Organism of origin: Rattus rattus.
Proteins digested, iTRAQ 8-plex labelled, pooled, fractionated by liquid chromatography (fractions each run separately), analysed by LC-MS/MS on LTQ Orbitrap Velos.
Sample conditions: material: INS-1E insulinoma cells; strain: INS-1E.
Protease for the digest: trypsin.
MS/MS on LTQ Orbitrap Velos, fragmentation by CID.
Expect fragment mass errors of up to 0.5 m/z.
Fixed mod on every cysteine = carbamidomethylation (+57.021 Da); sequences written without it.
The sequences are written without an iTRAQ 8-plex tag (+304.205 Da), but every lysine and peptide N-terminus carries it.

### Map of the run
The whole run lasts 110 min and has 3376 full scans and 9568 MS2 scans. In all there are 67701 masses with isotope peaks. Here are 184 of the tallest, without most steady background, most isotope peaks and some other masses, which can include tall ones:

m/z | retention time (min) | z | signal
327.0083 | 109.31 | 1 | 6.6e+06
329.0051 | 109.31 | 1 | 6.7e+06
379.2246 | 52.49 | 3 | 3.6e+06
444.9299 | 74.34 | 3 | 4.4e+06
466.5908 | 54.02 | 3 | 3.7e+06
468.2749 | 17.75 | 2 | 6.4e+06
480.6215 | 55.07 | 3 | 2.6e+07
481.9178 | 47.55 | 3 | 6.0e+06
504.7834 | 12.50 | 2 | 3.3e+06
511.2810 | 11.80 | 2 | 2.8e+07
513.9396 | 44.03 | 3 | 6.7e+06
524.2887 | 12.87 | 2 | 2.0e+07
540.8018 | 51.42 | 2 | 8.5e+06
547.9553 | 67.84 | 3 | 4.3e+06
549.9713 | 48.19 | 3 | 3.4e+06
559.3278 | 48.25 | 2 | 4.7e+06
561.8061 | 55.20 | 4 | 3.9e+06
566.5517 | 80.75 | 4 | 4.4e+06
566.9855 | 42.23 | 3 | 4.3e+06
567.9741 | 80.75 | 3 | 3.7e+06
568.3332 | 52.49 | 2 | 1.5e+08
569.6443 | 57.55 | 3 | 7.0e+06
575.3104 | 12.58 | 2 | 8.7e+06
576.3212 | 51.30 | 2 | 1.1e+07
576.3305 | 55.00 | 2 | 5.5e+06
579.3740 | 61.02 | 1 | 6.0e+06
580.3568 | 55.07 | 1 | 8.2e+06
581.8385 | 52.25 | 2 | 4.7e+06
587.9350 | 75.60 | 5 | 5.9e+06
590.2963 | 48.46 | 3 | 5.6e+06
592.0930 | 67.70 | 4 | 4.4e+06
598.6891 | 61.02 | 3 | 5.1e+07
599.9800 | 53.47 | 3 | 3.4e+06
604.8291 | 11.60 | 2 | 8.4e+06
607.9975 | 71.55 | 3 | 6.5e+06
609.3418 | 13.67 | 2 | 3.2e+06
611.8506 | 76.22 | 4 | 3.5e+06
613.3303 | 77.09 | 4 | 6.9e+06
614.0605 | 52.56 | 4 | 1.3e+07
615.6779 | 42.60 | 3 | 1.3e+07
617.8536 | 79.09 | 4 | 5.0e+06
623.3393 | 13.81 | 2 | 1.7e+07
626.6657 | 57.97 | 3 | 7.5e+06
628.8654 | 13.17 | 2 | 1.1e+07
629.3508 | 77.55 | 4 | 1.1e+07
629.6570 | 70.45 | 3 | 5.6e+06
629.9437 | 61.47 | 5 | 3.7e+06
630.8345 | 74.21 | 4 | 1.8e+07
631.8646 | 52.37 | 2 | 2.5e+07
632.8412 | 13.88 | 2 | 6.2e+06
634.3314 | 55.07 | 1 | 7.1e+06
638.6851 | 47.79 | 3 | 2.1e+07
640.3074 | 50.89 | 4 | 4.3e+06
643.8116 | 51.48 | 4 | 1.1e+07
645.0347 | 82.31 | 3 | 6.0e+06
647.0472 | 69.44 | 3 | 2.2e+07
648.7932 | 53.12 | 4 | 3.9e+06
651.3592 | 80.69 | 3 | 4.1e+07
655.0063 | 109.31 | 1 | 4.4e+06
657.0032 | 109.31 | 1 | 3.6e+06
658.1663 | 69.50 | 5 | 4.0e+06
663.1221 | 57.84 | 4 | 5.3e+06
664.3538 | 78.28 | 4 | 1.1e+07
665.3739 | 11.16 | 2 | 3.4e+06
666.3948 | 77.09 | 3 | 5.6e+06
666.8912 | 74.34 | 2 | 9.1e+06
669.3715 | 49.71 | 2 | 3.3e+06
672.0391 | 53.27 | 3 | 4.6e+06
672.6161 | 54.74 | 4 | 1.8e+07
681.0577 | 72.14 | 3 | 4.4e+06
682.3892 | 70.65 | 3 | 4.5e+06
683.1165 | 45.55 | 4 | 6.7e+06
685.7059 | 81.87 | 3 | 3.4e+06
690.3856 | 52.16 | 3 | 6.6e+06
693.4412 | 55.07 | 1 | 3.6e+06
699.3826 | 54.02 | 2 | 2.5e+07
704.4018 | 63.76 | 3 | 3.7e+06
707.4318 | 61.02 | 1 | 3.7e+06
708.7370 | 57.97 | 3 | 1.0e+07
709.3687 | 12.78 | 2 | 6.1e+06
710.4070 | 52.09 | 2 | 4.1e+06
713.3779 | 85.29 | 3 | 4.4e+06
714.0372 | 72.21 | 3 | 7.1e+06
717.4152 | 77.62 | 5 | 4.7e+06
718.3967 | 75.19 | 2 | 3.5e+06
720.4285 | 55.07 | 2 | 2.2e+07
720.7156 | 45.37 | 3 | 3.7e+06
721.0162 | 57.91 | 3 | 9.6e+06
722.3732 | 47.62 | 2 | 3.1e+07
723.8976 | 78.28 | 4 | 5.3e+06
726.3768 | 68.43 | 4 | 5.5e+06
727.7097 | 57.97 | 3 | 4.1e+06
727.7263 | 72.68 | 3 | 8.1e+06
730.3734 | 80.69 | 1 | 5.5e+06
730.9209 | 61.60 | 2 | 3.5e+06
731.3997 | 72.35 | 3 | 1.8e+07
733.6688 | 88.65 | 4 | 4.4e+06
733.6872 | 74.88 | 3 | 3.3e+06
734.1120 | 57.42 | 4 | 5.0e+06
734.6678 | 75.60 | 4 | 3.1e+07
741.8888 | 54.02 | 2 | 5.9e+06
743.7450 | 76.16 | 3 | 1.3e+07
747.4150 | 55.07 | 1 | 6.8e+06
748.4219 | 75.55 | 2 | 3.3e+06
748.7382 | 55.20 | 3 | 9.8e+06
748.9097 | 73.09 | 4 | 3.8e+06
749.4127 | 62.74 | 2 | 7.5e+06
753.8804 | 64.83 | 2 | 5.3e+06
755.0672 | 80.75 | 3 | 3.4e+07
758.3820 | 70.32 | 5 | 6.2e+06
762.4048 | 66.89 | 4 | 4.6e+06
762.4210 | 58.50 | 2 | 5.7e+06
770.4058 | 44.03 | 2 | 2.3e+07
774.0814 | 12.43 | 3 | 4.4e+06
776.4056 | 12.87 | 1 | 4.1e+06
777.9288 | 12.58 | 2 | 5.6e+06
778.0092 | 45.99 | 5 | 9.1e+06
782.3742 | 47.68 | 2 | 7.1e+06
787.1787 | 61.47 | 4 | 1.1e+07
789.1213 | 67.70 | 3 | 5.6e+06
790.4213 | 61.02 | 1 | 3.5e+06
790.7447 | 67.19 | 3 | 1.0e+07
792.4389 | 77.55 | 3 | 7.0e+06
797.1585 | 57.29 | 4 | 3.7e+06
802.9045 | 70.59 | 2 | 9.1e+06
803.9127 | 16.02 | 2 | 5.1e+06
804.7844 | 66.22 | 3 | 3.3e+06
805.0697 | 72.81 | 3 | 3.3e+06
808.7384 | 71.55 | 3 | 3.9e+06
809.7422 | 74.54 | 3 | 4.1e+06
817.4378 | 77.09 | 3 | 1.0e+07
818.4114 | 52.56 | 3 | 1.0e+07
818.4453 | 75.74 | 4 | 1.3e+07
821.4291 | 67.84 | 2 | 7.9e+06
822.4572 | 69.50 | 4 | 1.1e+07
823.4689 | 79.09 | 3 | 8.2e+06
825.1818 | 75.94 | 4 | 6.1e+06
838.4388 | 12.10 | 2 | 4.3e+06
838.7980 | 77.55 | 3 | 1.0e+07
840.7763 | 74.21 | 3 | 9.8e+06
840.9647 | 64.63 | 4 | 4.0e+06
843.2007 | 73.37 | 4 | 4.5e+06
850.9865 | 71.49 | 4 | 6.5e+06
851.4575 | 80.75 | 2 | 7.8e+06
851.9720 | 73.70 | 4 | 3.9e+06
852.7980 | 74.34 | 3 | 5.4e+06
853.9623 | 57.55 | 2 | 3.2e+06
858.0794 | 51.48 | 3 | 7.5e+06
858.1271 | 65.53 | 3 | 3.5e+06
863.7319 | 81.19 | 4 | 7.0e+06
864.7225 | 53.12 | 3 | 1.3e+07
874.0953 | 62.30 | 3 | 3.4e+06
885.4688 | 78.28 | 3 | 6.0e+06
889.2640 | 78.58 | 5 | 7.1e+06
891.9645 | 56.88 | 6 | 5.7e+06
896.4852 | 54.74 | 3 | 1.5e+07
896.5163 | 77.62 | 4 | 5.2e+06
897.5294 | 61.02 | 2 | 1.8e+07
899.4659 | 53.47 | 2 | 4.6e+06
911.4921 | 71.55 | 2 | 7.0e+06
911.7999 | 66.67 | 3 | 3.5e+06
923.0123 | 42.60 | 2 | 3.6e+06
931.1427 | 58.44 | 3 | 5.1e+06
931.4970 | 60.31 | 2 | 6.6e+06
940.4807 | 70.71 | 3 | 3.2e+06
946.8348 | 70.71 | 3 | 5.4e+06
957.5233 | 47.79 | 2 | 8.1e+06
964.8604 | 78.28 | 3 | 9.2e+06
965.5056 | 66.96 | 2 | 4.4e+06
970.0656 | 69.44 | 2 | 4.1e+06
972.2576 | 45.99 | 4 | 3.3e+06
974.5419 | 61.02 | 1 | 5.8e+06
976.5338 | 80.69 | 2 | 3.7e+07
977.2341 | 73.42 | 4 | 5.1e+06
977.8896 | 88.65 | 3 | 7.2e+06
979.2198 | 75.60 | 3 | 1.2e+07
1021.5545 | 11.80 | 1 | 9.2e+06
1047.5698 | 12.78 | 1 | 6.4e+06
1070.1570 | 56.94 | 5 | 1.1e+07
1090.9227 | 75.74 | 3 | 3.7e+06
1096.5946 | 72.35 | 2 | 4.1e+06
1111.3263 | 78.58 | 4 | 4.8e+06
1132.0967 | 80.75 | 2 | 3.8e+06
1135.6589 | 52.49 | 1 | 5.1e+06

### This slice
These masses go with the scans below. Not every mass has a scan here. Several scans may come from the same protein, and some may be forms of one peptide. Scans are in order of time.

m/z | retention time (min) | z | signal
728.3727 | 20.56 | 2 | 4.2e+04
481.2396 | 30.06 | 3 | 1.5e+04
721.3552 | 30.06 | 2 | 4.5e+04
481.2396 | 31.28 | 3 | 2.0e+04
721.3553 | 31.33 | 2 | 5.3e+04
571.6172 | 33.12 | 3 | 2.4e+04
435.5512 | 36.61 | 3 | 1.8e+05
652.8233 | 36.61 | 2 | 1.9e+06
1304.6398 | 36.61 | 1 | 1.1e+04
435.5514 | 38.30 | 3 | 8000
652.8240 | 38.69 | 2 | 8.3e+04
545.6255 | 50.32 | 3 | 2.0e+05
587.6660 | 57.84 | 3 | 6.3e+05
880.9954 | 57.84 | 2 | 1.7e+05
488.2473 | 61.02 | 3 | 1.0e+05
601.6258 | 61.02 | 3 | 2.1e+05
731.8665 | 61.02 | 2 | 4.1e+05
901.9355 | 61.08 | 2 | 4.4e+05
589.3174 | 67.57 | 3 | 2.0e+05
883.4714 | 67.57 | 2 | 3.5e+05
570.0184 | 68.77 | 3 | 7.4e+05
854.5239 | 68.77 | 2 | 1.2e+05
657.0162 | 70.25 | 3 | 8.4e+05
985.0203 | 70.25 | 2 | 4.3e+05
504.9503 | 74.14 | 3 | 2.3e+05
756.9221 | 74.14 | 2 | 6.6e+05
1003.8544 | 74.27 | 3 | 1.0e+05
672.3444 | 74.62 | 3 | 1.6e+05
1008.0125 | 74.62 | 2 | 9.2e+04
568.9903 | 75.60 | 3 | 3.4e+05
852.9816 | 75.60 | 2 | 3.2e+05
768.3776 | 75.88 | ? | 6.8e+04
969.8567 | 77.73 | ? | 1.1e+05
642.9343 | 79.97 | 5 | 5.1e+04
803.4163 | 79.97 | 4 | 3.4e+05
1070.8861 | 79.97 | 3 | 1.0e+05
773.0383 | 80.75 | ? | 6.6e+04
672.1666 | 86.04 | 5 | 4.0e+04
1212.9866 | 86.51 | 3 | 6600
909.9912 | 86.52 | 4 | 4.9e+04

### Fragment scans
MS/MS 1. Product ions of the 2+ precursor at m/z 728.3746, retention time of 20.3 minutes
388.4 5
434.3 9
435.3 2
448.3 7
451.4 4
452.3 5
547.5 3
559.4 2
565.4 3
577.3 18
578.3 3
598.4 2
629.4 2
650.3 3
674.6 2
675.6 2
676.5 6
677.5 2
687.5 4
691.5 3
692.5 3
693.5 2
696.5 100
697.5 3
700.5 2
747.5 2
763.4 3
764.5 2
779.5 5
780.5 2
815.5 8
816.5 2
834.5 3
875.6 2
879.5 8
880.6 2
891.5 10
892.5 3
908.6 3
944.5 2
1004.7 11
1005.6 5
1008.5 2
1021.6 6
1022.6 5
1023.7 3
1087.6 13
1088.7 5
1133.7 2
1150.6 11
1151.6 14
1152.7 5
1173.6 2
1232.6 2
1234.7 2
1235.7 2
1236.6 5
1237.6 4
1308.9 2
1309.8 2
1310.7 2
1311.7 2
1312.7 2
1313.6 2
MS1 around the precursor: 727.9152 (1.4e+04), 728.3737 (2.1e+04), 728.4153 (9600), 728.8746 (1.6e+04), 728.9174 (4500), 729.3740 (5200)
What each peak is:
mz,ion
448.3,y4
577.3,y5
692.5,y6
763.4,y7
834.5,y8
891.5,y9
1004.7,y10
452.3,b1
565.4,b2
693.5,b4
764.5,b5
879.5,b6
1008.5,b7
559.4,y5-18
547.5,b2-18
578.3,y5 isotope
880.6,b6 isotope
892.5,y9 isotope
1005.6,y10 isotope
Putative IDs:
- M[Oxidation]LGAADESSVR (confidence 99%)
Source protein: Kinesin-like protein KIF21A (Kif21a, D3ZCG2, Rattus norvegicus)

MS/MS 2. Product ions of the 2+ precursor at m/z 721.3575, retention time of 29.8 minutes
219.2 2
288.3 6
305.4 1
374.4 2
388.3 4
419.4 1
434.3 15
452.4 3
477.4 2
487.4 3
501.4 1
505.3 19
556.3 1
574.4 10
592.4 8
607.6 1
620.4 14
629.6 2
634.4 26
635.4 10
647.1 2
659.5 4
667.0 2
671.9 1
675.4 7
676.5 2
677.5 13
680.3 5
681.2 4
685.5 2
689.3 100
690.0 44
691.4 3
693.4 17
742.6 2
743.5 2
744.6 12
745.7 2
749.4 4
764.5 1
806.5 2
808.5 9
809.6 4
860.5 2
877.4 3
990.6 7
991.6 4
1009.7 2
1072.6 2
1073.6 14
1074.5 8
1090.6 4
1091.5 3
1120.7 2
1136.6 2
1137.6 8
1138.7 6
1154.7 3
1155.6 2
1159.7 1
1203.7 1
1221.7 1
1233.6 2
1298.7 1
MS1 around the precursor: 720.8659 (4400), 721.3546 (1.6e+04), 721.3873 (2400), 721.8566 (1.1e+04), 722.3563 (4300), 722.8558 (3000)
What each peak is:
mz,ion
288.3,y2
634.4,y5
749.4,y6
877.4,y7
990.6,y8
452.4,b1
693.4,b3
808.5,b4
1154.7,b7
860.5,y7-17
675.4,b3-18
1136.6,b7-18
1137.6,b7-17
635.4,y5 isotope
809.6,b4 isotope
991.6,y8 isotope
1138.7,b7-17 isotope
1155.6,b7 isotope
Putative IDs:
- M[Oxidation]LQDGCELR (confidence 98%)
Source protein: 3'-5' exoribonuclease 1 (Eri1, Q5FVR4, Rattus norvegicus)

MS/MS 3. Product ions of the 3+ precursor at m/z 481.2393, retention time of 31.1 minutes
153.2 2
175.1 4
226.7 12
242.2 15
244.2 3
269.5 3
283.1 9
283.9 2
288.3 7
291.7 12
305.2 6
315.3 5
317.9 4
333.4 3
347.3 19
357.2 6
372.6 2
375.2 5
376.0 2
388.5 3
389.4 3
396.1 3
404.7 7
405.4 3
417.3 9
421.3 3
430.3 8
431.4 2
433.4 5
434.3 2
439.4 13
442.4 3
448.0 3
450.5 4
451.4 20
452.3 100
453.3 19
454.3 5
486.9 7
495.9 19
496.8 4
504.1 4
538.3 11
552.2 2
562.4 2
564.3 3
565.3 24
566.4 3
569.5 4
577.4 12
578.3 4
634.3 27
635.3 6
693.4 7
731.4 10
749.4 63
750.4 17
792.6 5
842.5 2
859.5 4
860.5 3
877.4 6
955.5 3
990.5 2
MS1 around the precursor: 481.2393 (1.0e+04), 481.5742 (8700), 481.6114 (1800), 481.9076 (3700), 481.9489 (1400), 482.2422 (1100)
Same neutral mass as scan 2, at another charge. The peaks in common include scan 2's b1, b3, y2, y5, y6, y7 and y8.
What each peak is:
mz,ion
175.1,y1
288.3,y2
417.3,y3
577.4,y4
634.3,y5
749.4,y6
375.2,y6^2+
877.4,y7
439.4,y7^2+
990.5,y8
495.9,y8^2+
452.3,b1
226.7,b1^2+
565.3,b2
693.4,b3
347.3,b3^2+
433.4,b5^2+
731.4,y6-18
453.3,b1 isotope
566.4,b2 isotope
578.3,y4 isotope
635.3,y5 isotope
750.4,y6 isotope
Putative IDs:
- M[Oxidation]LQDGCELR (confidence 99%)
Source protein: 3'-5' exoribonuclease 1 (Eri1, Q5FVR4, Rattus norvegicus)

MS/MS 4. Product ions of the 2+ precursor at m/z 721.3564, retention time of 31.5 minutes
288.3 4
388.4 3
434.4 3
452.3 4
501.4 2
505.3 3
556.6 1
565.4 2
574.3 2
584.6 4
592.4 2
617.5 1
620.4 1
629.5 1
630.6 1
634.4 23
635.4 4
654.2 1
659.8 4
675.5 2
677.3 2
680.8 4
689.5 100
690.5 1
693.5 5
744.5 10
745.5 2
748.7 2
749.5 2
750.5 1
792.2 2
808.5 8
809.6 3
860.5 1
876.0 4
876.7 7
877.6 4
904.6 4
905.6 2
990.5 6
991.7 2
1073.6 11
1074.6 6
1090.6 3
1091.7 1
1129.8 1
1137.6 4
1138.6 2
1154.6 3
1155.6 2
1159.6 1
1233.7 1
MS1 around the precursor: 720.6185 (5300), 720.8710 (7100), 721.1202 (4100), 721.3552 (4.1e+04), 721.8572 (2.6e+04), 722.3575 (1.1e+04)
The same neutral mass as scan 3, in a different charge state and at about the same time. The peaks in common include scan 3's b1, b2, b3, y2, y5, y6 and y8.
What each peak is:
mz,ion
288.3,y2
634.4,y5
749.5,y6
990.5,y8
452.3,b1
565.4,b2
693.5,b3
808.5,b4
1154.6,b7
675.5,b3-18
1137.6,b7-17
635.4,y5 isotope
750.5,y6 isotope
809.6,b4 isotope
991.7,y8 isotope
1138.6,b7-17 isotope
1155.6,b7 isotope
Putative IDs:
- M[Oxidation]LQDGCELR (confidence 99%)
Source protein: 3'-5' exoribonuclease 1 (Eri1, Q5FVR4, Rattus norvegicus)

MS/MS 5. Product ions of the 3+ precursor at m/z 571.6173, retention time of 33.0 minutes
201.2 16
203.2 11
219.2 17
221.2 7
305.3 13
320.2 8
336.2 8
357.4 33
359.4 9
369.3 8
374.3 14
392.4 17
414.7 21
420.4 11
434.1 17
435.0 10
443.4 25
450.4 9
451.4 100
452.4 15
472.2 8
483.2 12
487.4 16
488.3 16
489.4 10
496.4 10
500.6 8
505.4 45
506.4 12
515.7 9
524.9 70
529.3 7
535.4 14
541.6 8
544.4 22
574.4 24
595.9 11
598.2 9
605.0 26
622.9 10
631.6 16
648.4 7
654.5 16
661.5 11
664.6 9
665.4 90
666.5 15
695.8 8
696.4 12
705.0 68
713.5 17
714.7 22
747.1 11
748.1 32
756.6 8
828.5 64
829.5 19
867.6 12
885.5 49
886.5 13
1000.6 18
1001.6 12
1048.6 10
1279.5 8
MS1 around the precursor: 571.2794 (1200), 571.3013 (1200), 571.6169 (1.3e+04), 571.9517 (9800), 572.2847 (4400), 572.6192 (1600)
What each peak is:
mz,ion
451.4,y1
713.5,y3
357.4,y3^2+
1048.6,y6
524.9,y6^2+
605.0,y7^2+
661.5,y8^2+
392.4,b1
505.4,b2
665.4,b3
1000.6,b6
500.6,b6^2+
574.4,b7^2+
696.4,y3-17
595.9,y7-18^2+
487.4,b2-18
648.4,b3-17
622.9,b8-18^2+
414.7,y4^2+ or b4^2+
443.4,y5^2+ or b5^2+
828.5,y4 or b4
885.5,y5 or b5
452.4,y1 isotope
506.4,b2 isotope
666.5,b3 isotope
1001.6,b6 isotope
Putative IDs:
- SLCYGDM[Oxidation]DK (confidence 99%)
Source protein: Copine 3 (Cpne3, D3ZLA3, Rattus norvegicus)

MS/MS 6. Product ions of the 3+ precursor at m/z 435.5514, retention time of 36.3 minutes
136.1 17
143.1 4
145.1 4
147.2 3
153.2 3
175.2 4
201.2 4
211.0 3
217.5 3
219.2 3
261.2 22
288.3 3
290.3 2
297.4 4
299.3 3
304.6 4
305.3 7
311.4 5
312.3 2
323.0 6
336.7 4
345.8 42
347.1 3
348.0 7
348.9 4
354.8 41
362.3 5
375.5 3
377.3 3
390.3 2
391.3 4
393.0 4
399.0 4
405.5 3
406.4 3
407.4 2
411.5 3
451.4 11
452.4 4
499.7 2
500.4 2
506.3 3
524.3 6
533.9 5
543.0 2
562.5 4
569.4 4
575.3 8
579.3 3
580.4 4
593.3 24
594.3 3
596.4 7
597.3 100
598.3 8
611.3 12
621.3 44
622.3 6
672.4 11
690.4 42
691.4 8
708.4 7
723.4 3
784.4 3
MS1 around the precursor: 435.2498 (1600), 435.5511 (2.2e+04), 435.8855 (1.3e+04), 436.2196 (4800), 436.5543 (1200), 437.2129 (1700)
What each peak is:
mz,ion
175.2,y1
290.3,y2
524.3,y4
611.3,y5
708.4,y6
354.8,y6^2+
597.3,b2
593.3,y5-18
345.8,y6-18^2+
136.1,Y immonium
594.3,y5-18 isotope
598.3,b2 isotope
Putative IDs:
- EYPSSFDR (confidence 99%)
Source protein: Mitochondrial carrier 2 (Mtch2, A0A8I6AK45, Rattus norvegicus)

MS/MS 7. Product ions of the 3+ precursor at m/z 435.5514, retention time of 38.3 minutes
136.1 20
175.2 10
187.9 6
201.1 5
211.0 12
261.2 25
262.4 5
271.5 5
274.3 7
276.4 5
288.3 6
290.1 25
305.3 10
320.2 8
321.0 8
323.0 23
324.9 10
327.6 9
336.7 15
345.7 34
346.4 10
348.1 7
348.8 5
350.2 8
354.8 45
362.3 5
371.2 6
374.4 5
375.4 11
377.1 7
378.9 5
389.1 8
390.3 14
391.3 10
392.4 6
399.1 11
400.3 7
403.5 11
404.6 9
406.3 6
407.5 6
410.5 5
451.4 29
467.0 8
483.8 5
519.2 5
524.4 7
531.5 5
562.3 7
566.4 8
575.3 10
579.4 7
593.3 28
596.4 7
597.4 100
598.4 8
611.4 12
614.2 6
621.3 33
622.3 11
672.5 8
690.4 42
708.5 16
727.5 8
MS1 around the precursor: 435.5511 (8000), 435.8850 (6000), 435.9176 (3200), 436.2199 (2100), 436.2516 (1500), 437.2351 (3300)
Same precursor as scan 6, but 2 min later. Recurring here: that scan's b2, y1, y2, y4, y5, y6 and y6^2+.
What each peak is:
mz,ion
175.2,y1
290.1,y2
524.4,y4
611.4,y5
708.5,y6
354.8,y6^2+
597.4,b2
593.3,y5-18
579.4,b2-18
406.3,a1
136.1,Y immonium
598.4,b2 isotope
Putative IDs:
- EYPSSFDR (confidence 95%)
Source protein: Mitochondrial carrier 2 (Mtch2, A0A8I6AK45, Rattus norvegicus)

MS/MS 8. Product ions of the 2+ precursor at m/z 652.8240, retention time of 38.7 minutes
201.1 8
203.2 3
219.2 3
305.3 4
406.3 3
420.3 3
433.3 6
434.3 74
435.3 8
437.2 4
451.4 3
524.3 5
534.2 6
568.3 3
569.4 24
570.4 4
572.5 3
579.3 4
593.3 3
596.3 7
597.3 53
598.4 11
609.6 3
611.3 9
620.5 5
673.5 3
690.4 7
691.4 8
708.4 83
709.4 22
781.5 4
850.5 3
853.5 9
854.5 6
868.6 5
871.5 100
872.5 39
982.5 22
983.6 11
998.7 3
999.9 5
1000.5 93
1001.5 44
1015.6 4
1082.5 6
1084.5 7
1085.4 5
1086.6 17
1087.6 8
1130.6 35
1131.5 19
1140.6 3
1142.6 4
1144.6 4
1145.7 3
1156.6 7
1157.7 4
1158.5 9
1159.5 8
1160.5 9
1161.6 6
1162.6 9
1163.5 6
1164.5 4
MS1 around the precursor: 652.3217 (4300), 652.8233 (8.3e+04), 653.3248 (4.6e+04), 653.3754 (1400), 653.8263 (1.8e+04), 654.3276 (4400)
The same neutral mass as scan 6, at another charge, but 2 min later. Recurring here: that scan's b2, y4, y5 and y6.
What each peak is:
mz,ion
437.2,y3
524.3,y4
611.3,y5
708.4,y6
871.5,y7
434.3,b1
597.3,b2
781.5,b4
868.6,b5
1015.6,b6
1130.6,b7
420.3,y3-17
593.3,y5-18
690.4,y6-18
691.4,y6-17
853.5,y7-18
579.3,b2-18
850.5,b5-18
406.3,a1
569.4,a2
435.3,b1 isotope
598.4,b2 isotope
709.4,y6 isotope
872.5,y7 isotope
1131.5,b7 isotope
Putative IDs:
- EYPSSFDR (confidence 99%)
Source protein: Mitochondrial carrier 2 (Mtch2, A0A8I6AK45, Rattus norvegicus)

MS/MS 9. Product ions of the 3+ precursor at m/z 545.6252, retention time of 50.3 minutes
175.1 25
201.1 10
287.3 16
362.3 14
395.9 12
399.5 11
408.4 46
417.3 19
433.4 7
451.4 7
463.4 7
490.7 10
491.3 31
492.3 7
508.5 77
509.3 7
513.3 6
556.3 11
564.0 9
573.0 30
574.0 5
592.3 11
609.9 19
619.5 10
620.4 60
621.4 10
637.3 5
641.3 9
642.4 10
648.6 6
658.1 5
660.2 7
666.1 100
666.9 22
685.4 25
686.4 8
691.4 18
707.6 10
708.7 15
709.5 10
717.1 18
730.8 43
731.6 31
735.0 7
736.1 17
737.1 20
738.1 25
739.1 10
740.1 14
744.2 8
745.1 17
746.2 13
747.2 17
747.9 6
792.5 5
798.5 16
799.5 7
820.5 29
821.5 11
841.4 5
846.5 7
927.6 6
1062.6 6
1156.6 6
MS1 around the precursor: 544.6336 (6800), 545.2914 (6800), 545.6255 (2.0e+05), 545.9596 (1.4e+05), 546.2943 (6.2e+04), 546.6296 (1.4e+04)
What each peak is:
mz,ion
175.1,y1
417.3,y3
287.3,y4^2+
408.4,y6^2+
508.5,y8^2+
573.0,y9^2+
637.3,y10^2+
362.3,b1
491.3,b2
620.4,b3
691.4,b4
820.5,b5
1062.6,b7
609.9,b8^2+
730.8,b10^2+
685.4,y5-17
798.5,y6-17
399.5,y6-18^2+
927.6,y7-17
463.4,a2
592.3,a3
492.3,b2 isotope
621.4,b3 isotope
686.4,y5-17 isotope
799.5,y6-17 isotope
821.5,b5 isotope
Putative IDs:
- GEEAELERLER (confidence 99%)
Source protein: FERM domain containing 4A (Frmd4a, A0A8I6AR03, Rattus norvegicus)

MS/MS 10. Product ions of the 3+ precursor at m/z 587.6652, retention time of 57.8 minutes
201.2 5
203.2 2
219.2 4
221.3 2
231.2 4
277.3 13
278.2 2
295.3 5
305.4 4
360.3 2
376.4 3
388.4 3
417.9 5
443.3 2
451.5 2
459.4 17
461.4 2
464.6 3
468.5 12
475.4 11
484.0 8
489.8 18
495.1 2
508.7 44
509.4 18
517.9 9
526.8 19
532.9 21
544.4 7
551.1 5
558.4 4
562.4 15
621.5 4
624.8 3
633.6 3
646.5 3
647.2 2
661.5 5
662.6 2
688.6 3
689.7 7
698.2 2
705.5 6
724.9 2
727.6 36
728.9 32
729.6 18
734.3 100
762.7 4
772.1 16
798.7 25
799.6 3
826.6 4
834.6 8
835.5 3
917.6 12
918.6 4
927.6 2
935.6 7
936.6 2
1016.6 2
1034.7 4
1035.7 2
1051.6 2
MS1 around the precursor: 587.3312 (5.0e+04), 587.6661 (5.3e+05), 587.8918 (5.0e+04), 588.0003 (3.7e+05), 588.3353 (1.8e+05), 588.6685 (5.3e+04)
What each peak is:
mz,ion
295.3,y2
727.6,y3
826.6,y4
927.6,y5
376.4,b1
475.4,b2
705.5,b4
834.6,b5
417.9,b5^2+
935.6,b6
468.5,b6^2+
1034.7,b7
517.9,b7^2+
734.3,b8^2+
798.7,b9^2+
277.3,y2-18
558.4,b3-18
917.6,b6-18
459.4,b6-18^2+
1016.6,b7-18
508.7,b7-18^2+
835.5,b5 isotope
918.6,b6-18 isotope
936.6,b6 isotope
1035.7,b7 isotope
Putative IDs:
- AVTEETVKEF (confidence 99%)
Source protein: Tryptophan--tRNA ligase, cytoplasmic (Wars1, Q6P7B0, Rattus norvegicus)

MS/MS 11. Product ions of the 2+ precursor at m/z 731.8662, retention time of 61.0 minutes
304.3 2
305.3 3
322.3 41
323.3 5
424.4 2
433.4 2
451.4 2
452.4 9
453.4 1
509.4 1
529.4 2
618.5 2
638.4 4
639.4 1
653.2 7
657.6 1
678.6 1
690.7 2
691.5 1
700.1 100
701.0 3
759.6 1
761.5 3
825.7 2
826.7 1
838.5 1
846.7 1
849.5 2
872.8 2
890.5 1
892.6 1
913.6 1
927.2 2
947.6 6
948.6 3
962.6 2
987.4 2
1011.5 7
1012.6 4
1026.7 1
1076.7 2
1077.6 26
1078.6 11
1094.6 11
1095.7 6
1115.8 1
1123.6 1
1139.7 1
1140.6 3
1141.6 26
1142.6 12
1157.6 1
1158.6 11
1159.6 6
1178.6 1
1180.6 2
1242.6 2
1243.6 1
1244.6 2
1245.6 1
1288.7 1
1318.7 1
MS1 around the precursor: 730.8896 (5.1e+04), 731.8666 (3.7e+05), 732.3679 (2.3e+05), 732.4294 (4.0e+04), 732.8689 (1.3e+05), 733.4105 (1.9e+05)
What each peak is:
mz,ion
322.3,y2
1011.5,y8
452.4,b1
638.4,b3
1141.6,b7
305.3,y2-17
453.4,b1 isotope
639.4,b3 isotope
1012.6,y8 isotope
1142.6,b7 isotope
Putative IDs:
- FGEM[Oxidation]QLDFR (confidence 99%)
Source protein: dolichyl-diphosphooligosaccharide--protein glycotransferase (Stt3b, A0ABK0L9F4, Rattus norvegicus)

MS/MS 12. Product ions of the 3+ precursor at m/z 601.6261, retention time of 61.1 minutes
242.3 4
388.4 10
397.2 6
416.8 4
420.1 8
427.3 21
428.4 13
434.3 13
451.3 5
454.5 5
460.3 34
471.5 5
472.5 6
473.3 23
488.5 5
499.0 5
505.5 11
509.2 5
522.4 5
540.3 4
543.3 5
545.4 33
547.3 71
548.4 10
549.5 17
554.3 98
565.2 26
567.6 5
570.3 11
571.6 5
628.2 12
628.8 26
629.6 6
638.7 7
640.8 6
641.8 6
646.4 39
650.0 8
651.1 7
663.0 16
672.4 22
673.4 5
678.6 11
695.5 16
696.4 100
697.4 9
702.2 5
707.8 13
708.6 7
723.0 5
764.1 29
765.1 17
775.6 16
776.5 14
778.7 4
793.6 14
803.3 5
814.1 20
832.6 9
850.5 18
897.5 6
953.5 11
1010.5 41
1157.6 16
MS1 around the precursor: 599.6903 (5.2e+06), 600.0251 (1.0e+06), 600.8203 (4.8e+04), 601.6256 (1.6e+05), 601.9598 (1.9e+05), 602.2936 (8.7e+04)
What each peak is:
mz,ion
460.3,y4
547.3,y5
646.4,y6
850.5,y8
554.3,y10^2+
628.2,y11^2+
696.4,b3
953.5,b5
1157.6,b7
628.8,b8^2+
672.4,b9^2+
416.8,y8-18^2+
545.4,y10-18^2+
793.6,y7 or b4
1010.5,b6 or y9
548.4,y5 isotope
697.4,b3 isotope
Putative IDs:
- DEFPCGFVSPTSR (confidence 99%)
Source protein: Dedicator of cytokinesis 11 (Dock11, A0A0G2JV16, Rattus norvegicus)

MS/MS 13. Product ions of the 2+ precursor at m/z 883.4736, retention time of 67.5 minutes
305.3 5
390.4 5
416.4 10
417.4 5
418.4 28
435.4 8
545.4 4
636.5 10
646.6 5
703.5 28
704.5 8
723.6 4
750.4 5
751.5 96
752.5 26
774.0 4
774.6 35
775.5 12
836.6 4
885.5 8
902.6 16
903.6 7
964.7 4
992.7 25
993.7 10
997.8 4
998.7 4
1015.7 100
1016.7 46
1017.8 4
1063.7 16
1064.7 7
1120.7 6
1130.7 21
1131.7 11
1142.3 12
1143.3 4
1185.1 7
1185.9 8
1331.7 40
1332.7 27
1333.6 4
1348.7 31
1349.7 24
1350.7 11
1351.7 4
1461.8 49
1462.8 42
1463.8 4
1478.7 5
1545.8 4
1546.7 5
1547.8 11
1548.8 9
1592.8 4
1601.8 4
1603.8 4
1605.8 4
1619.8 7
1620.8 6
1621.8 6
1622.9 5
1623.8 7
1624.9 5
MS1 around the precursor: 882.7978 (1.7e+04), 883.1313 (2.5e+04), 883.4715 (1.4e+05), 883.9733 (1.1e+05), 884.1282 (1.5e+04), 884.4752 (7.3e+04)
What each peak is:
mz,ion
416.4,y3
545.4,y4
646.6,y5
703.5,y6
774.6,y7
902.6,y8
1015.7,y9
1130.7,y10
1348.7,y11
418.4,b1
636.5,b2
751.5,b3
992.7,b5
1063.7,b6
1120.7,b7
1478.7,b10
885.5,y8-17
997.8,y9-18
998.7,y9-17
1461.8,b10-17
390.4,a1
723.6,a3
836.6,a4
964.7,a5
704.5,y6 isotope
752.5,b3 isotope
775.5,y7 isotope
903.6,y8 isotope
993.7,b5 isotope
1016.7,y9 isotope
1064.7,b6 isotope
1131.7,y10 isotope
1349.7,y11 isotope
1462.8,b10-17 isotope
Putative IDs:
- IW[Dioxidation]DLQAGTEQLR (confidence 90%)
Source protein: Coronin-7 (Coro7, O35828, Rattus norvegicus)

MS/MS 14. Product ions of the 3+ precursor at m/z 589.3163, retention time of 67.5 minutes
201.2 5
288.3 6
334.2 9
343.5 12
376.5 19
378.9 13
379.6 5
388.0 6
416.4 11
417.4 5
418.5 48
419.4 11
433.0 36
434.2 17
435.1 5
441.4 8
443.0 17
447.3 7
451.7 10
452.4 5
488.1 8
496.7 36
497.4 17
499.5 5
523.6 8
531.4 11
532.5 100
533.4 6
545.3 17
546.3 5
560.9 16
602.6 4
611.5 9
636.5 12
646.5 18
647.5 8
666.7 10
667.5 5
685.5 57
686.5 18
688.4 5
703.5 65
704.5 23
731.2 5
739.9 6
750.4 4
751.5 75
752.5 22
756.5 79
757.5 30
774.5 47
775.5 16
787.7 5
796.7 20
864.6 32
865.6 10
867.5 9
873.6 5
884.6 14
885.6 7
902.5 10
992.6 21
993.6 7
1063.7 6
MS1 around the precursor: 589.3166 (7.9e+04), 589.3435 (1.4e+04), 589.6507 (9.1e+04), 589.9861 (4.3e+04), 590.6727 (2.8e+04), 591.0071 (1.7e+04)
The same neutral mass as scan 13, in a different charge state and at about the same time. The peaks in common include scan 13's b5, b6, y3, y4, y5, y6, y7 and y8.
What each peak is:
mz,ion
288.3,y2
416.4,y3
545.3,y4
646.5,y5
703.5,y6
774.5,y7
388.0,y7^2+
902.5,y8
418.5,b1
636.5,b2
751.5,b3
376.5,b3^2+
864.6,b4
433.0,b4^2+
992.6,b5
1063.7,b6
532.5,b6^2+
560.9,b7^2+
611.5,b8^2+
796.7,b11^2+
343.5,y6-18^2+
378.9,y7-18^2+
884.6,y8-18
443.0,y8-18^2+
499.5,y9-18^2+
523.6,b6-18^2+
787.7,b11-18^2+
419.4,b1 isotope
546.3,y4 isotope
647.5,y5 isotope
704.5,y6 isotope
752.5,b3 isotope
775.5,y7 isotope
865.6,b4 isotope
885.6,y8-18 isotope
993.6,b5 isotope
Putative IDs:
- IW[Dioxidation]DLQAGTEQLR (confidence 90%)
Source protein: Coronin-7 (Coro7, O35828, Rattus norvegicus)

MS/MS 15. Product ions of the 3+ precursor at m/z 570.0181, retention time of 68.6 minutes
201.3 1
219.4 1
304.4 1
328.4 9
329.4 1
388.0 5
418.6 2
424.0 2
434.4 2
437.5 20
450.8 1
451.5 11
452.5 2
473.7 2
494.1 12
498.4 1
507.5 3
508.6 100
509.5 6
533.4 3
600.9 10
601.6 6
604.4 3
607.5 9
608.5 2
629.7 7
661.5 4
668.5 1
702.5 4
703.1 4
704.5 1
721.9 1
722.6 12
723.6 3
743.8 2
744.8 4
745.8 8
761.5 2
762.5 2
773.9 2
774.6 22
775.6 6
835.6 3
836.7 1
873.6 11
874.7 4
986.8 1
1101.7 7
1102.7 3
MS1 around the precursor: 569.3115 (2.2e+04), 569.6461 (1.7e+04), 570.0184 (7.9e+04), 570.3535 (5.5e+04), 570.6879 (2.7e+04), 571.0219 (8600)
What each peak is:
mz,ion
451.5,y1
508.6,y2
607.5,y3
722.6,y4
835.6,y5
418.6,y5^2+
533.4,b2
604.4,b3
661.5,b4
774.6,b5
388.0,b5^2+
873.6,b6
437.5,b6^2+
986.8,b7
494.1,b7^2+
1101.7,b8
600.9,b9^2+
452.5,y1 isotope
509.5,y2 isotope
608.5,y3 isotope
723.6,y4 isotope
775.6,b5 isotope
836.7,y5 isotope
874.7,b6 isotope
1102.7,b8 isotope
Putative IDs:
- EVAGIVLDVGK (confidence 99%)
Source protein: Crystallin zeta like 1 (Cryzl1, Q5XI39, Rattus norvegicus)

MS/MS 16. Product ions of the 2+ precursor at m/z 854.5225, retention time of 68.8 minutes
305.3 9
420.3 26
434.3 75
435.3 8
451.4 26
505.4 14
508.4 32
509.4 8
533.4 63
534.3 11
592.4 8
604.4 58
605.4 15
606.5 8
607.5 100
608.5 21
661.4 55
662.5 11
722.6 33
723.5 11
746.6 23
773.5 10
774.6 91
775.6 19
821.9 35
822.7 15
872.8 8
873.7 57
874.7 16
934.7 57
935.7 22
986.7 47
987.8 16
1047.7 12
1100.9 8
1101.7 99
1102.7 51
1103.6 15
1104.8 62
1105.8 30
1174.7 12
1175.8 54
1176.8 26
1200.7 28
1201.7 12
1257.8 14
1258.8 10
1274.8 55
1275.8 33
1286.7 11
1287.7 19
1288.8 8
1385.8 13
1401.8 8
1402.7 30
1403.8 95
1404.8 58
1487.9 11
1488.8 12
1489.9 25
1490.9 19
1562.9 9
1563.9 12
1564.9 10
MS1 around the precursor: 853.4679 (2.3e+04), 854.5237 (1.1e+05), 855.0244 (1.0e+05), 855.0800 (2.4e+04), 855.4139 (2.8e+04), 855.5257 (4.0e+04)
Same neutral mass as scan 15, at another charge and at about the same time. Recurring here: scan 15's b5, b6, b7, b8, y1, y2, y3 and y4.
What each peak is:
mz,ion
451.4,y1
508.4,y2
607.5,y3
722.6,y4
934.7,y6
1047.7,y7
1104.8,y8
1175.8,y9
1274.8,y10
434.3,b1
533.4,b2
604.4,b3
661.4,b4
774.6,b5
873.7,b6
986.7,b7
1101.7,b8
1200.7,b9
1257.8,b10
505.4,a2
746.6,a5
435.3,b1 isotope
509.4,y2 isotope
534.3,b2 isotope
605.4,b3 isotope
608.5,y3 isotope
662.5,b4 isotope
723.5,y4 isotope
775.6,b5 isotope
874.7,b6 isotope
935.7,y6 isotope
987.8,b7 isotope
1102.7,b8 isotope
1105.8,y8 isotope
1176.8,y9 isotope
1201.7,b9 isotope
1258.8,b10 isotope
1275.8,y10 isotope
Putative IDs:
- EVAGIVLDVGK (confidence 99%)
Source protein: Crystallin zeta like 1 (Cryzl1, Q5XI39, Rattus norvegicus)

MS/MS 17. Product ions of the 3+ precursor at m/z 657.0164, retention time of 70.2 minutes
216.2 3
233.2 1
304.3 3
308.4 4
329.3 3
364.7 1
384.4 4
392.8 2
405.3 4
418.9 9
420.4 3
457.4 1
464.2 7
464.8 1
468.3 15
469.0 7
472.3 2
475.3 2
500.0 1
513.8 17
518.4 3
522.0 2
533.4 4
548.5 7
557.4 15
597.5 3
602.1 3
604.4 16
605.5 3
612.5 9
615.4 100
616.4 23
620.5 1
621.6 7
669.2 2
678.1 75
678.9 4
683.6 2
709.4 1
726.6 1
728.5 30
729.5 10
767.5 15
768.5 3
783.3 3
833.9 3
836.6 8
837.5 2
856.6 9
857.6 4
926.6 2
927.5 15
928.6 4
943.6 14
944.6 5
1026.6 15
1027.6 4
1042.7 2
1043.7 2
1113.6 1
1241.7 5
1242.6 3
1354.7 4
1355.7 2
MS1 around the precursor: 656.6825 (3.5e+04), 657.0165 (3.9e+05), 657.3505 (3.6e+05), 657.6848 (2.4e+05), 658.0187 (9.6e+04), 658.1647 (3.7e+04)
What each peak is:
mz,ion
304.3,y2
405.3,y3
518.4,y4
615.4,y5
308.4,y5^2+
728.5,y6
856.6,y7
943.6,y8
472.3,y8^2+
1042.7,y9
522.0,y9^2+
602.1,y10^2+
683.6,y11^2+
420.4,b1
533.4,b2
604.4,b3
767.5,b4
927.5,b5
1026.6,b6
1113.6,b7
557.4,b7^2+
1241.7,b8
621.6,b8^2+
1354.7,b9
678.1,b9^2+
597.5,y5-18
926.6,y8-17
548.5,b7-18^2+
612.5,b8-18^2+
605.5,b3 isotope
616.4,y5 isotope
729.5,y6 isotope
768.5,b4 isotope
857.6,y7 isotope
928.6,b5 isotope
944.6,y8 isotope
1027.6,b6 isotope
1043.7,y9 isotope
1242.6,b8 isotope
1355.7,b9 isotope
Putative IDs:
- DLAYCVSQLPLTER (confidence 99%)
Source protein: Condensin complex subunit 1 (Ncapd2, A6ILS7, Rattus norvegicus)

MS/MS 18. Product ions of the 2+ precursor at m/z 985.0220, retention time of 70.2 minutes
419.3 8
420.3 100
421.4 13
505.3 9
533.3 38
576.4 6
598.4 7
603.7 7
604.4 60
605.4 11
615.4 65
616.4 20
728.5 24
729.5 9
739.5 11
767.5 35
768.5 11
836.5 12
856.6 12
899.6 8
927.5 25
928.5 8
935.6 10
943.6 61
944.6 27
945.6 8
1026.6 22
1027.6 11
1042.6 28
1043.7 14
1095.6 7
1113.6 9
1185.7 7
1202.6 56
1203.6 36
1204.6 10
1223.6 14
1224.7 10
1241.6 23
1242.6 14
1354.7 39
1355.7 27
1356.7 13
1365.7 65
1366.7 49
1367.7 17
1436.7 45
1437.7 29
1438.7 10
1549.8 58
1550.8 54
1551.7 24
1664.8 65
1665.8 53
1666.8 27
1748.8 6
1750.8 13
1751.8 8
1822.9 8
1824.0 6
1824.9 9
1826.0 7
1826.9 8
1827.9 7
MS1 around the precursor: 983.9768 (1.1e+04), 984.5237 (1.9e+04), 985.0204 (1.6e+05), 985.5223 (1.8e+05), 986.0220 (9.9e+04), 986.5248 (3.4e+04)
Same neutral mass as scan 17, at another charge and at about the same time. Recurring here: that scan's b7, b8, b9, y5, y6, y7, y8 and y9.
What each peak is:
mz,ion
615.4,y5
728.5,y6
856.6,y7
943.6,y8
1042.6,y9
1202.6,y10
1365.7,y11
1436.7,y12
1549.8,y13
420.3,b1
533.3,b2
604.4,b3
767.5,b4
927.5,b5
1026.6,b6
1113.6,b7
1241.6,b8
1354.7,b9
598.4,y5-17
1185.7,y10-17
1095.6,b7-18
1223.6,b8-18
505.3,a2
576.4,a3
739.5,a4
421.4,b1 isotope
605.4,b3 isotope
616.4,y5 isotope
729.5,y6 isotope
768.5,b4 isotope
928.5,b5 isotope
944.6,y8 isotope
1027.6,b6 isotope
1043.7,y9 isotope
1203.6,y10 isotope
1242.6,b8 isotope
1355.7,b9 isotope
1366.7,y11 isotope
1437.7,y12 isotope
1550.8,y13 isotope
Putative IDs:
- DLAYCVSQLPLTER (confidence 99%)
Source protein: Condensin complex subunit 1 (Ncapd2, A6ILS7, Rattus norvegicus)

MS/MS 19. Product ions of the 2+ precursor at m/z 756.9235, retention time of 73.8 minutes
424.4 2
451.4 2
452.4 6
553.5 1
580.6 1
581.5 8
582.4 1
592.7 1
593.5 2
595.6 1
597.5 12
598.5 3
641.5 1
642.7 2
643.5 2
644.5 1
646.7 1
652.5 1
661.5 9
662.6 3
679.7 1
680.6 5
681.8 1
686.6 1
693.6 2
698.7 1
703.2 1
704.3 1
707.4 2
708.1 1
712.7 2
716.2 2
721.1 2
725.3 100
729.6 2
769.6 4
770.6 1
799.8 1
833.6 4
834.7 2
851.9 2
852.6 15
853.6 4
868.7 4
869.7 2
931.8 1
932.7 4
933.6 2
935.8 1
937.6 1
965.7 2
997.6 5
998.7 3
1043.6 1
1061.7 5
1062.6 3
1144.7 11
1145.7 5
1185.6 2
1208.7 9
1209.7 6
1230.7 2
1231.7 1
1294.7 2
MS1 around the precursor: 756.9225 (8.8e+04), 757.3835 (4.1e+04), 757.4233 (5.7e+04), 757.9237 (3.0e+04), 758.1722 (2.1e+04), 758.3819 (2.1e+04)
What each peak is:
mz,ion
661.5,y5
833.6,y7
932.7,y8
1061.7,y9
452.4,b1
581.5,b2
680.6,b3
852.6,b5
582.4,b2 isotope
681.8,b3 isotope
834.7,y7 isotope
853.6,b5 isotope
933.6,y8 isotope
1062.6,y9 isotope
Putative IDs:
- FEVGDIM[Oxidation]LIR (confidence 99%)
Source protein: Purine nucleoside phosphorylase (Pnp, P85973, Rattus norvegicus)

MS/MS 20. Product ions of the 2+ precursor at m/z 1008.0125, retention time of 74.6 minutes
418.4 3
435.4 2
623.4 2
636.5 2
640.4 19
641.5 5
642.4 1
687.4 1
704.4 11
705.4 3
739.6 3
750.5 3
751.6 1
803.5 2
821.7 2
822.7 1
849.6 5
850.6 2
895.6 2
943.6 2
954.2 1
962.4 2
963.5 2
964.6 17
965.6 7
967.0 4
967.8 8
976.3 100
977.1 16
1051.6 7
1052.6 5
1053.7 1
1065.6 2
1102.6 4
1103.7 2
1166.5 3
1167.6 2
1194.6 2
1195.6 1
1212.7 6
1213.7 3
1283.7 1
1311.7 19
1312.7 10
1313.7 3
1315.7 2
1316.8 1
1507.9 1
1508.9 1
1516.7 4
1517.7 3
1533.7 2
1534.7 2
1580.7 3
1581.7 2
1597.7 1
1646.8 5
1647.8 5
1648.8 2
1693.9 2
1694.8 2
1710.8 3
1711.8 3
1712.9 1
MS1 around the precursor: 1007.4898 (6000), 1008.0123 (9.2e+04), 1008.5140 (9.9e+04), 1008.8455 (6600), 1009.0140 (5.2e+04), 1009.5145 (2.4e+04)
What each peak is:
mz,ion
704.4,y6
803.5,y7
1051.6,y9
1166.5,y10
418.4,b1
636.5,b2
750.5,b3
849.6,b4
964.6,b5
1065.6,b6
1212.7,b7
1311.7,b8
1507.9,b10
1693.9,b12
1580.7,y13-17
705.4,y6 isotope
751.6,b3 isotope
850.6,b4 isotope
965.6,b5 isotope
1052.6,y9 isotope
1167.6,y10 isotope
1213.7,b7 isotope
1312.7,b8 isotope
1508.9,b10 isotope
1581.7,y13-17 isotope
1694.8,b12 isotope
Putative IDs:
- LW[Dioxidation]NVDTFVPVGEM[Oxidation]R (confidence 90%)
Source protein: Kinesin-like protein KIF21A (Kif21a, D3ZCG2, Rattus norvegicus)

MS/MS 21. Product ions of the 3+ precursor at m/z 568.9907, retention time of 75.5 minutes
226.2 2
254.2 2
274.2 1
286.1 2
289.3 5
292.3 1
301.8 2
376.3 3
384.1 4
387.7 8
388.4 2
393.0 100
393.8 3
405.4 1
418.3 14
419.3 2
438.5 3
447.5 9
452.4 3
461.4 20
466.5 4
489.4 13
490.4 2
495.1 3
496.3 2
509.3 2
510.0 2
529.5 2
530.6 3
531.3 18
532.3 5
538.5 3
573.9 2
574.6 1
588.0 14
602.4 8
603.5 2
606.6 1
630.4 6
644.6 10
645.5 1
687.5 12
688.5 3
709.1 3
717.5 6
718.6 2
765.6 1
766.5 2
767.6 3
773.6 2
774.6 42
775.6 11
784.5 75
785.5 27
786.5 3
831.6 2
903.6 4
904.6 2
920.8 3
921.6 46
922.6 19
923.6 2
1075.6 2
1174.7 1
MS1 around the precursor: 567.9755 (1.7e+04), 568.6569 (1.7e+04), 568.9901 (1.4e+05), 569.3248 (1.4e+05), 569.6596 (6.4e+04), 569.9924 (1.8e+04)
What each peak is:
mz,ion
289.3,y2
418.3,y3
531.3,y4
630.4,y5
687.5,y6
784.5,y7
393.0,y7^2+
466.5,y8^2+
495.1,y9^2+
376.3,b1
489.4,b2
602.4,b3
717.5,b4
774.6,b5
921.6,b6
510.0,b7^2+
1075.6,b8
538.5,b8^2+
1174.7,b9
588.0,b9^2+
644.6,b10^2+
709.1,b11^2+
903.6,b6-18
452.4,b6-18^2+
529.5,b8-18^2+
461.4,a2 or b6^2+
419.3,y3 isotope
490.4,b2 isotope
532.3,y4 isotope
603.5,b3 isotope
688.5,y6 isotope
718.6,b4 isotope
775.6,b5 isotope
785.5,y7 isotope
904.6,b6-18 isotope
922.6,b6 isotope
Putative IDs:
- ALIDGFPGVLENR (confidence 99%)
Source protein: Clavesin-1 (Clvs1, A6JFQ6, Rattus norvegicus)

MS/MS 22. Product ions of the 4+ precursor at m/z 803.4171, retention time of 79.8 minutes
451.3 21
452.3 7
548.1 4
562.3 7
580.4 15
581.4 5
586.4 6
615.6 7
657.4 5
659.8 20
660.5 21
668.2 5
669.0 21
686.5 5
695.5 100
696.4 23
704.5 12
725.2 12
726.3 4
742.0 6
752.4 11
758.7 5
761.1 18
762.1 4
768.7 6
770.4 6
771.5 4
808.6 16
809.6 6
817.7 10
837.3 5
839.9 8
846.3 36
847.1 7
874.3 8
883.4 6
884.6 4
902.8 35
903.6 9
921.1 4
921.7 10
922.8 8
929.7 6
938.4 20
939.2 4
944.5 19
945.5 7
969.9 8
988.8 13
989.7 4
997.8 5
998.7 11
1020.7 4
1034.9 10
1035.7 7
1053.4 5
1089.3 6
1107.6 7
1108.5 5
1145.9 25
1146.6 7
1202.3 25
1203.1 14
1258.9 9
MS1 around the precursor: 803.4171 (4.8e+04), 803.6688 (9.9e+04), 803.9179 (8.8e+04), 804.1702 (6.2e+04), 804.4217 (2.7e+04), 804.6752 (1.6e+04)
What each peak is:
mz,ion
451.3,y1
580.4,y2
695.5,y3
808.6,y4
921.7,y5
1034.9,y6
725.2,y9^2+
846.3,y11^2+
902.8,y12^2+
938.4,y13^2+
988.8,y14^2+
659.8,y14^3+
686.5,b3
944.5,b5
1107.6,b6
669.0,b8^2+
704.5,b9^2+
761.1,b10^2+
817.7,b11^2+
1020.7,b14^2+
1089.3,b15^2+
1145.9,b16^2+
1202.3,b17^2+
1258.9,b18^2+
562.3,y2-18
696.4,y3 isotope
809.6,y4 isotope
945.5,b5 isotope
1035.7,y6 isotope
1108.5,b6 isotope
Putative IDs:
- M[Oxidation]FSEEYQTALLENYHLILDEK (confidence 99%)
Source protein: Beta-glucuronidase (Gusb, P06760, Rattus norvegicus)

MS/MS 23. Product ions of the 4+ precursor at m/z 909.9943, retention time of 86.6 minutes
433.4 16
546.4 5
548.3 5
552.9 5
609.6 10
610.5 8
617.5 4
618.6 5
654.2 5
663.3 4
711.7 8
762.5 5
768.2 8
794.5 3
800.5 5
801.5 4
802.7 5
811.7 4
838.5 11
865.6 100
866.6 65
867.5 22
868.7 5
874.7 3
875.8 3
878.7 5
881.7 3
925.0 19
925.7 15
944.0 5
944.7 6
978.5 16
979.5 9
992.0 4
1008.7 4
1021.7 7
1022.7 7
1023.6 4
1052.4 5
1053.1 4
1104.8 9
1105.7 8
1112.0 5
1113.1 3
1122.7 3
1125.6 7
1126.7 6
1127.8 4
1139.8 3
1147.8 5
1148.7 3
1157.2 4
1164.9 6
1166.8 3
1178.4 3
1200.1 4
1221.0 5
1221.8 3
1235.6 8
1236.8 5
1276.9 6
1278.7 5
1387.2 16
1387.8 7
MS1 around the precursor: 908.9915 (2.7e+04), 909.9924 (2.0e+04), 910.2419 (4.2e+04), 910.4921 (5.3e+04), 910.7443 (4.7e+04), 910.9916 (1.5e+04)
What each peak is:
mz,ion
865.6,y7
978.5,y8
1125.6,y9
944.0,y13^2+
1008.7,y14^2+
546.4,b2
617.5,b3
1021.7,b7
1122.7,b8
1235.6,b9
925.7,b15^2+
1387.2,b20^2+
1104.8,b8-18
433.4,b1 or y7^2+
711.7,b11^2+ or y5
866.6,y7 isotope
979.5,y8 isotope
1236.8,b9 isotope
Putative IDs:
- QLAGM[Oxidation]SLTIADLSEVDKDFIPGLM[Oxidation]YIR (confidence 98%)
Source protein: E3 ubiquitin-protein ligase HERC2 (Herc2, A0A0G2JUC9, Rattus norvegicus)

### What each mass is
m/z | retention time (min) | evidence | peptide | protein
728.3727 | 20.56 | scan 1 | M[Oxidation]LGAADESSVR | Kif21a
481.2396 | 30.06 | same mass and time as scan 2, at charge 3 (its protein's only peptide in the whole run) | M[Oxidation]LQDGCELR | Eri1 (rests on one peptide)
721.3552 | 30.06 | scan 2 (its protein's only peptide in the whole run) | M[Oxidation]LQDGCELR | Eri1 (rests on one peptide)
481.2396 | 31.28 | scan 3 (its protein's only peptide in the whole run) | M[Oxidation]LQDGCELR | Eri1 (rests on one peptide)
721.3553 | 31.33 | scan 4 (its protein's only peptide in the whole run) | M[Oxidation]LQDGCELR | Eri1 (rests on one peptide)
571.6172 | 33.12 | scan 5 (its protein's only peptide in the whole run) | SLCYGDM[Oxidation]DK | Cpne3 (rests on one peptide)
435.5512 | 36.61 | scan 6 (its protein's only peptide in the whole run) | EYPSSFDR | Mtch2 (rests on one peptide)
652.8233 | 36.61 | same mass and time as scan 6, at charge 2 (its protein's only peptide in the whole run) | EYPSSFDR | Mtch2 (rests on one peptide)
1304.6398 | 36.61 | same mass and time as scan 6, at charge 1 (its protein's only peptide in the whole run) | EYPSSFDR | Mtch2 (rests on one peptide)
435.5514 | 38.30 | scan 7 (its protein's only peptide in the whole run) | EYPSSFDR | Mtch2 (rests on one peptide)
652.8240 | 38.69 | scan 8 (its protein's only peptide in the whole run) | EYPSSFDR | Mtch2 (rests on one peptide)
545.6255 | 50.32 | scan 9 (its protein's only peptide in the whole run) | GEEAELERLER | Frmd4a (rests on one peptide)
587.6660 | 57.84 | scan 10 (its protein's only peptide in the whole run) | AVTEETVKEF | Wars1 (rests on one peptide)
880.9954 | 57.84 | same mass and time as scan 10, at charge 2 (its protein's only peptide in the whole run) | AVTEETVKEF | Wars1 (rests on one peptide)
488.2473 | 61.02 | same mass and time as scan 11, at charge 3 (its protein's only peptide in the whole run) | FGEM[Oxidation]QLDFR | Stt3b (rests on one peptide)
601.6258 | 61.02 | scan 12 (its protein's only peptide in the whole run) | DEFPCGFVSPTSR | Dock11 (rests on one peptide)
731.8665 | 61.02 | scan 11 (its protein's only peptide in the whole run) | FGEM[Oxidation]QLDFR | Stt3b (rests on one peptide)
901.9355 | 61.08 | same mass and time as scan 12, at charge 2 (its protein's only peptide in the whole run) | DEFPCGFVSPTSR | Dock11 (rests on one peptide)
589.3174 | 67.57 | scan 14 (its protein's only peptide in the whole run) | IW[Dioxidation]DLQAGTEQLR | Coro7 (rests on one peptide)
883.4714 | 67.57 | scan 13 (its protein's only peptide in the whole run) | IW[Dioxidation]DLQAGTEQLR | Coro7 (rests on one peptide)
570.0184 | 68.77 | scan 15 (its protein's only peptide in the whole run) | EVAGIVLDVGK | Cryzl1 (rests on one peptide)
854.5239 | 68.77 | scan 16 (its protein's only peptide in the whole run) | EVAGIVLDVGK | Cryzl1 (rests on one peptide)
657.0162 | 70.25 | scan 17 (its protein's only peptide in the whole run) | DLAYCVSQLPLTER | Ncapd2 (rests on one peptide)
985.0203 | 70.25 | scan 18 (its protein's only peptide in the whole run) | DLAYCVSQLPLTER | Ncapd2 (rests on one peptide)
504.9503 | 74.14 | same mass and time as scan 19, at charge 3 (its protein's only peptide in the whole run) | FEVGDIM[Oxidation]LIR | Pnp (rests on one peptide)
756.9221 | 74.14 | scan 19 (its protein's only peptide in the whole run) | FEVGDIM[Oxidation]LIR | Pnp (rests on one peptide)
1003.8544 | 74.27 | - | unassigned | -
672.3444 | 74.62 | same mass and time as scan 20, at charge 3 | LW[Dioxidation]NVDTFVPVGEM[Oxidation]R | Kif21a
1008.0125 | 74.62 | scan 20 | LW[Dioxidation]NVDTFVPVGEM[Oxidation]R | Kif21a
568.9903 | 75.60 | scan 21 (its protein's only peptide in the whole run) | ALIDGFPGVLENR | Clvs1 (rests on one peptide)
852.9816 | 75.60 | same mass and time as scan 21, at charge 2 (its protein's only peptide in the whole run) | ALIDGFPGVLENR | Clvs1 (rests on one peptide)
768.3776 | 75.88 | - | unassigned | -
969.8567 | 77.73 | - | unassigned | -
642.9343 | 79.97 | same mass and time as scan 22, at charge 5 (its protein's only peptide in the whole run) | M[Oxidation]FSEEYQTALLENYHLILDEK | Gusb (rests on one peptide)
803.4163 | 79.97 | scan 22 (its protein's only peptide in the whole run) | M[Oxidation]FSEEYQTALLENYHLILDEK | Gusb (rests on one peptide)
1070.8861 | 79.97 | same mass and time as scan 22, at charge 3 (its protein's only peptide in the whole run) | M[Oxidation]FSEEYQTALLENYHLILDEK | Gusb (rests on one peptide)
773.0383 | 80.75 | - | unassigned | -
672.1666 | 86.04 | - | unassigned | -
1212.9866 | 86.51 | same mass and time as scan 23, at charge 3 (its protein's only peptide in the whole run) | QLAGM[Oxidation]SLTIADLSEVDKDFIPGLM[Oxidation]YIR | Herc2 (rests on one peptide)
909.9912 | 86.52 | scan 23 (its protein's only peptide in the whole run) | QLAGM[Oxidation]SLTIADLSEVDKDFIPGLM[Oxidation]YIR | Herc2 (rests on one peptide)

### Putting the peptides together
- Scans 1 and 20: 2 peptides of Kinesin-like protein KIF21A (Kif21a, D3ZCG2, Rattus norvegicus). These scans cover residues 1-11 and 1608-1621 of its 1672 residues.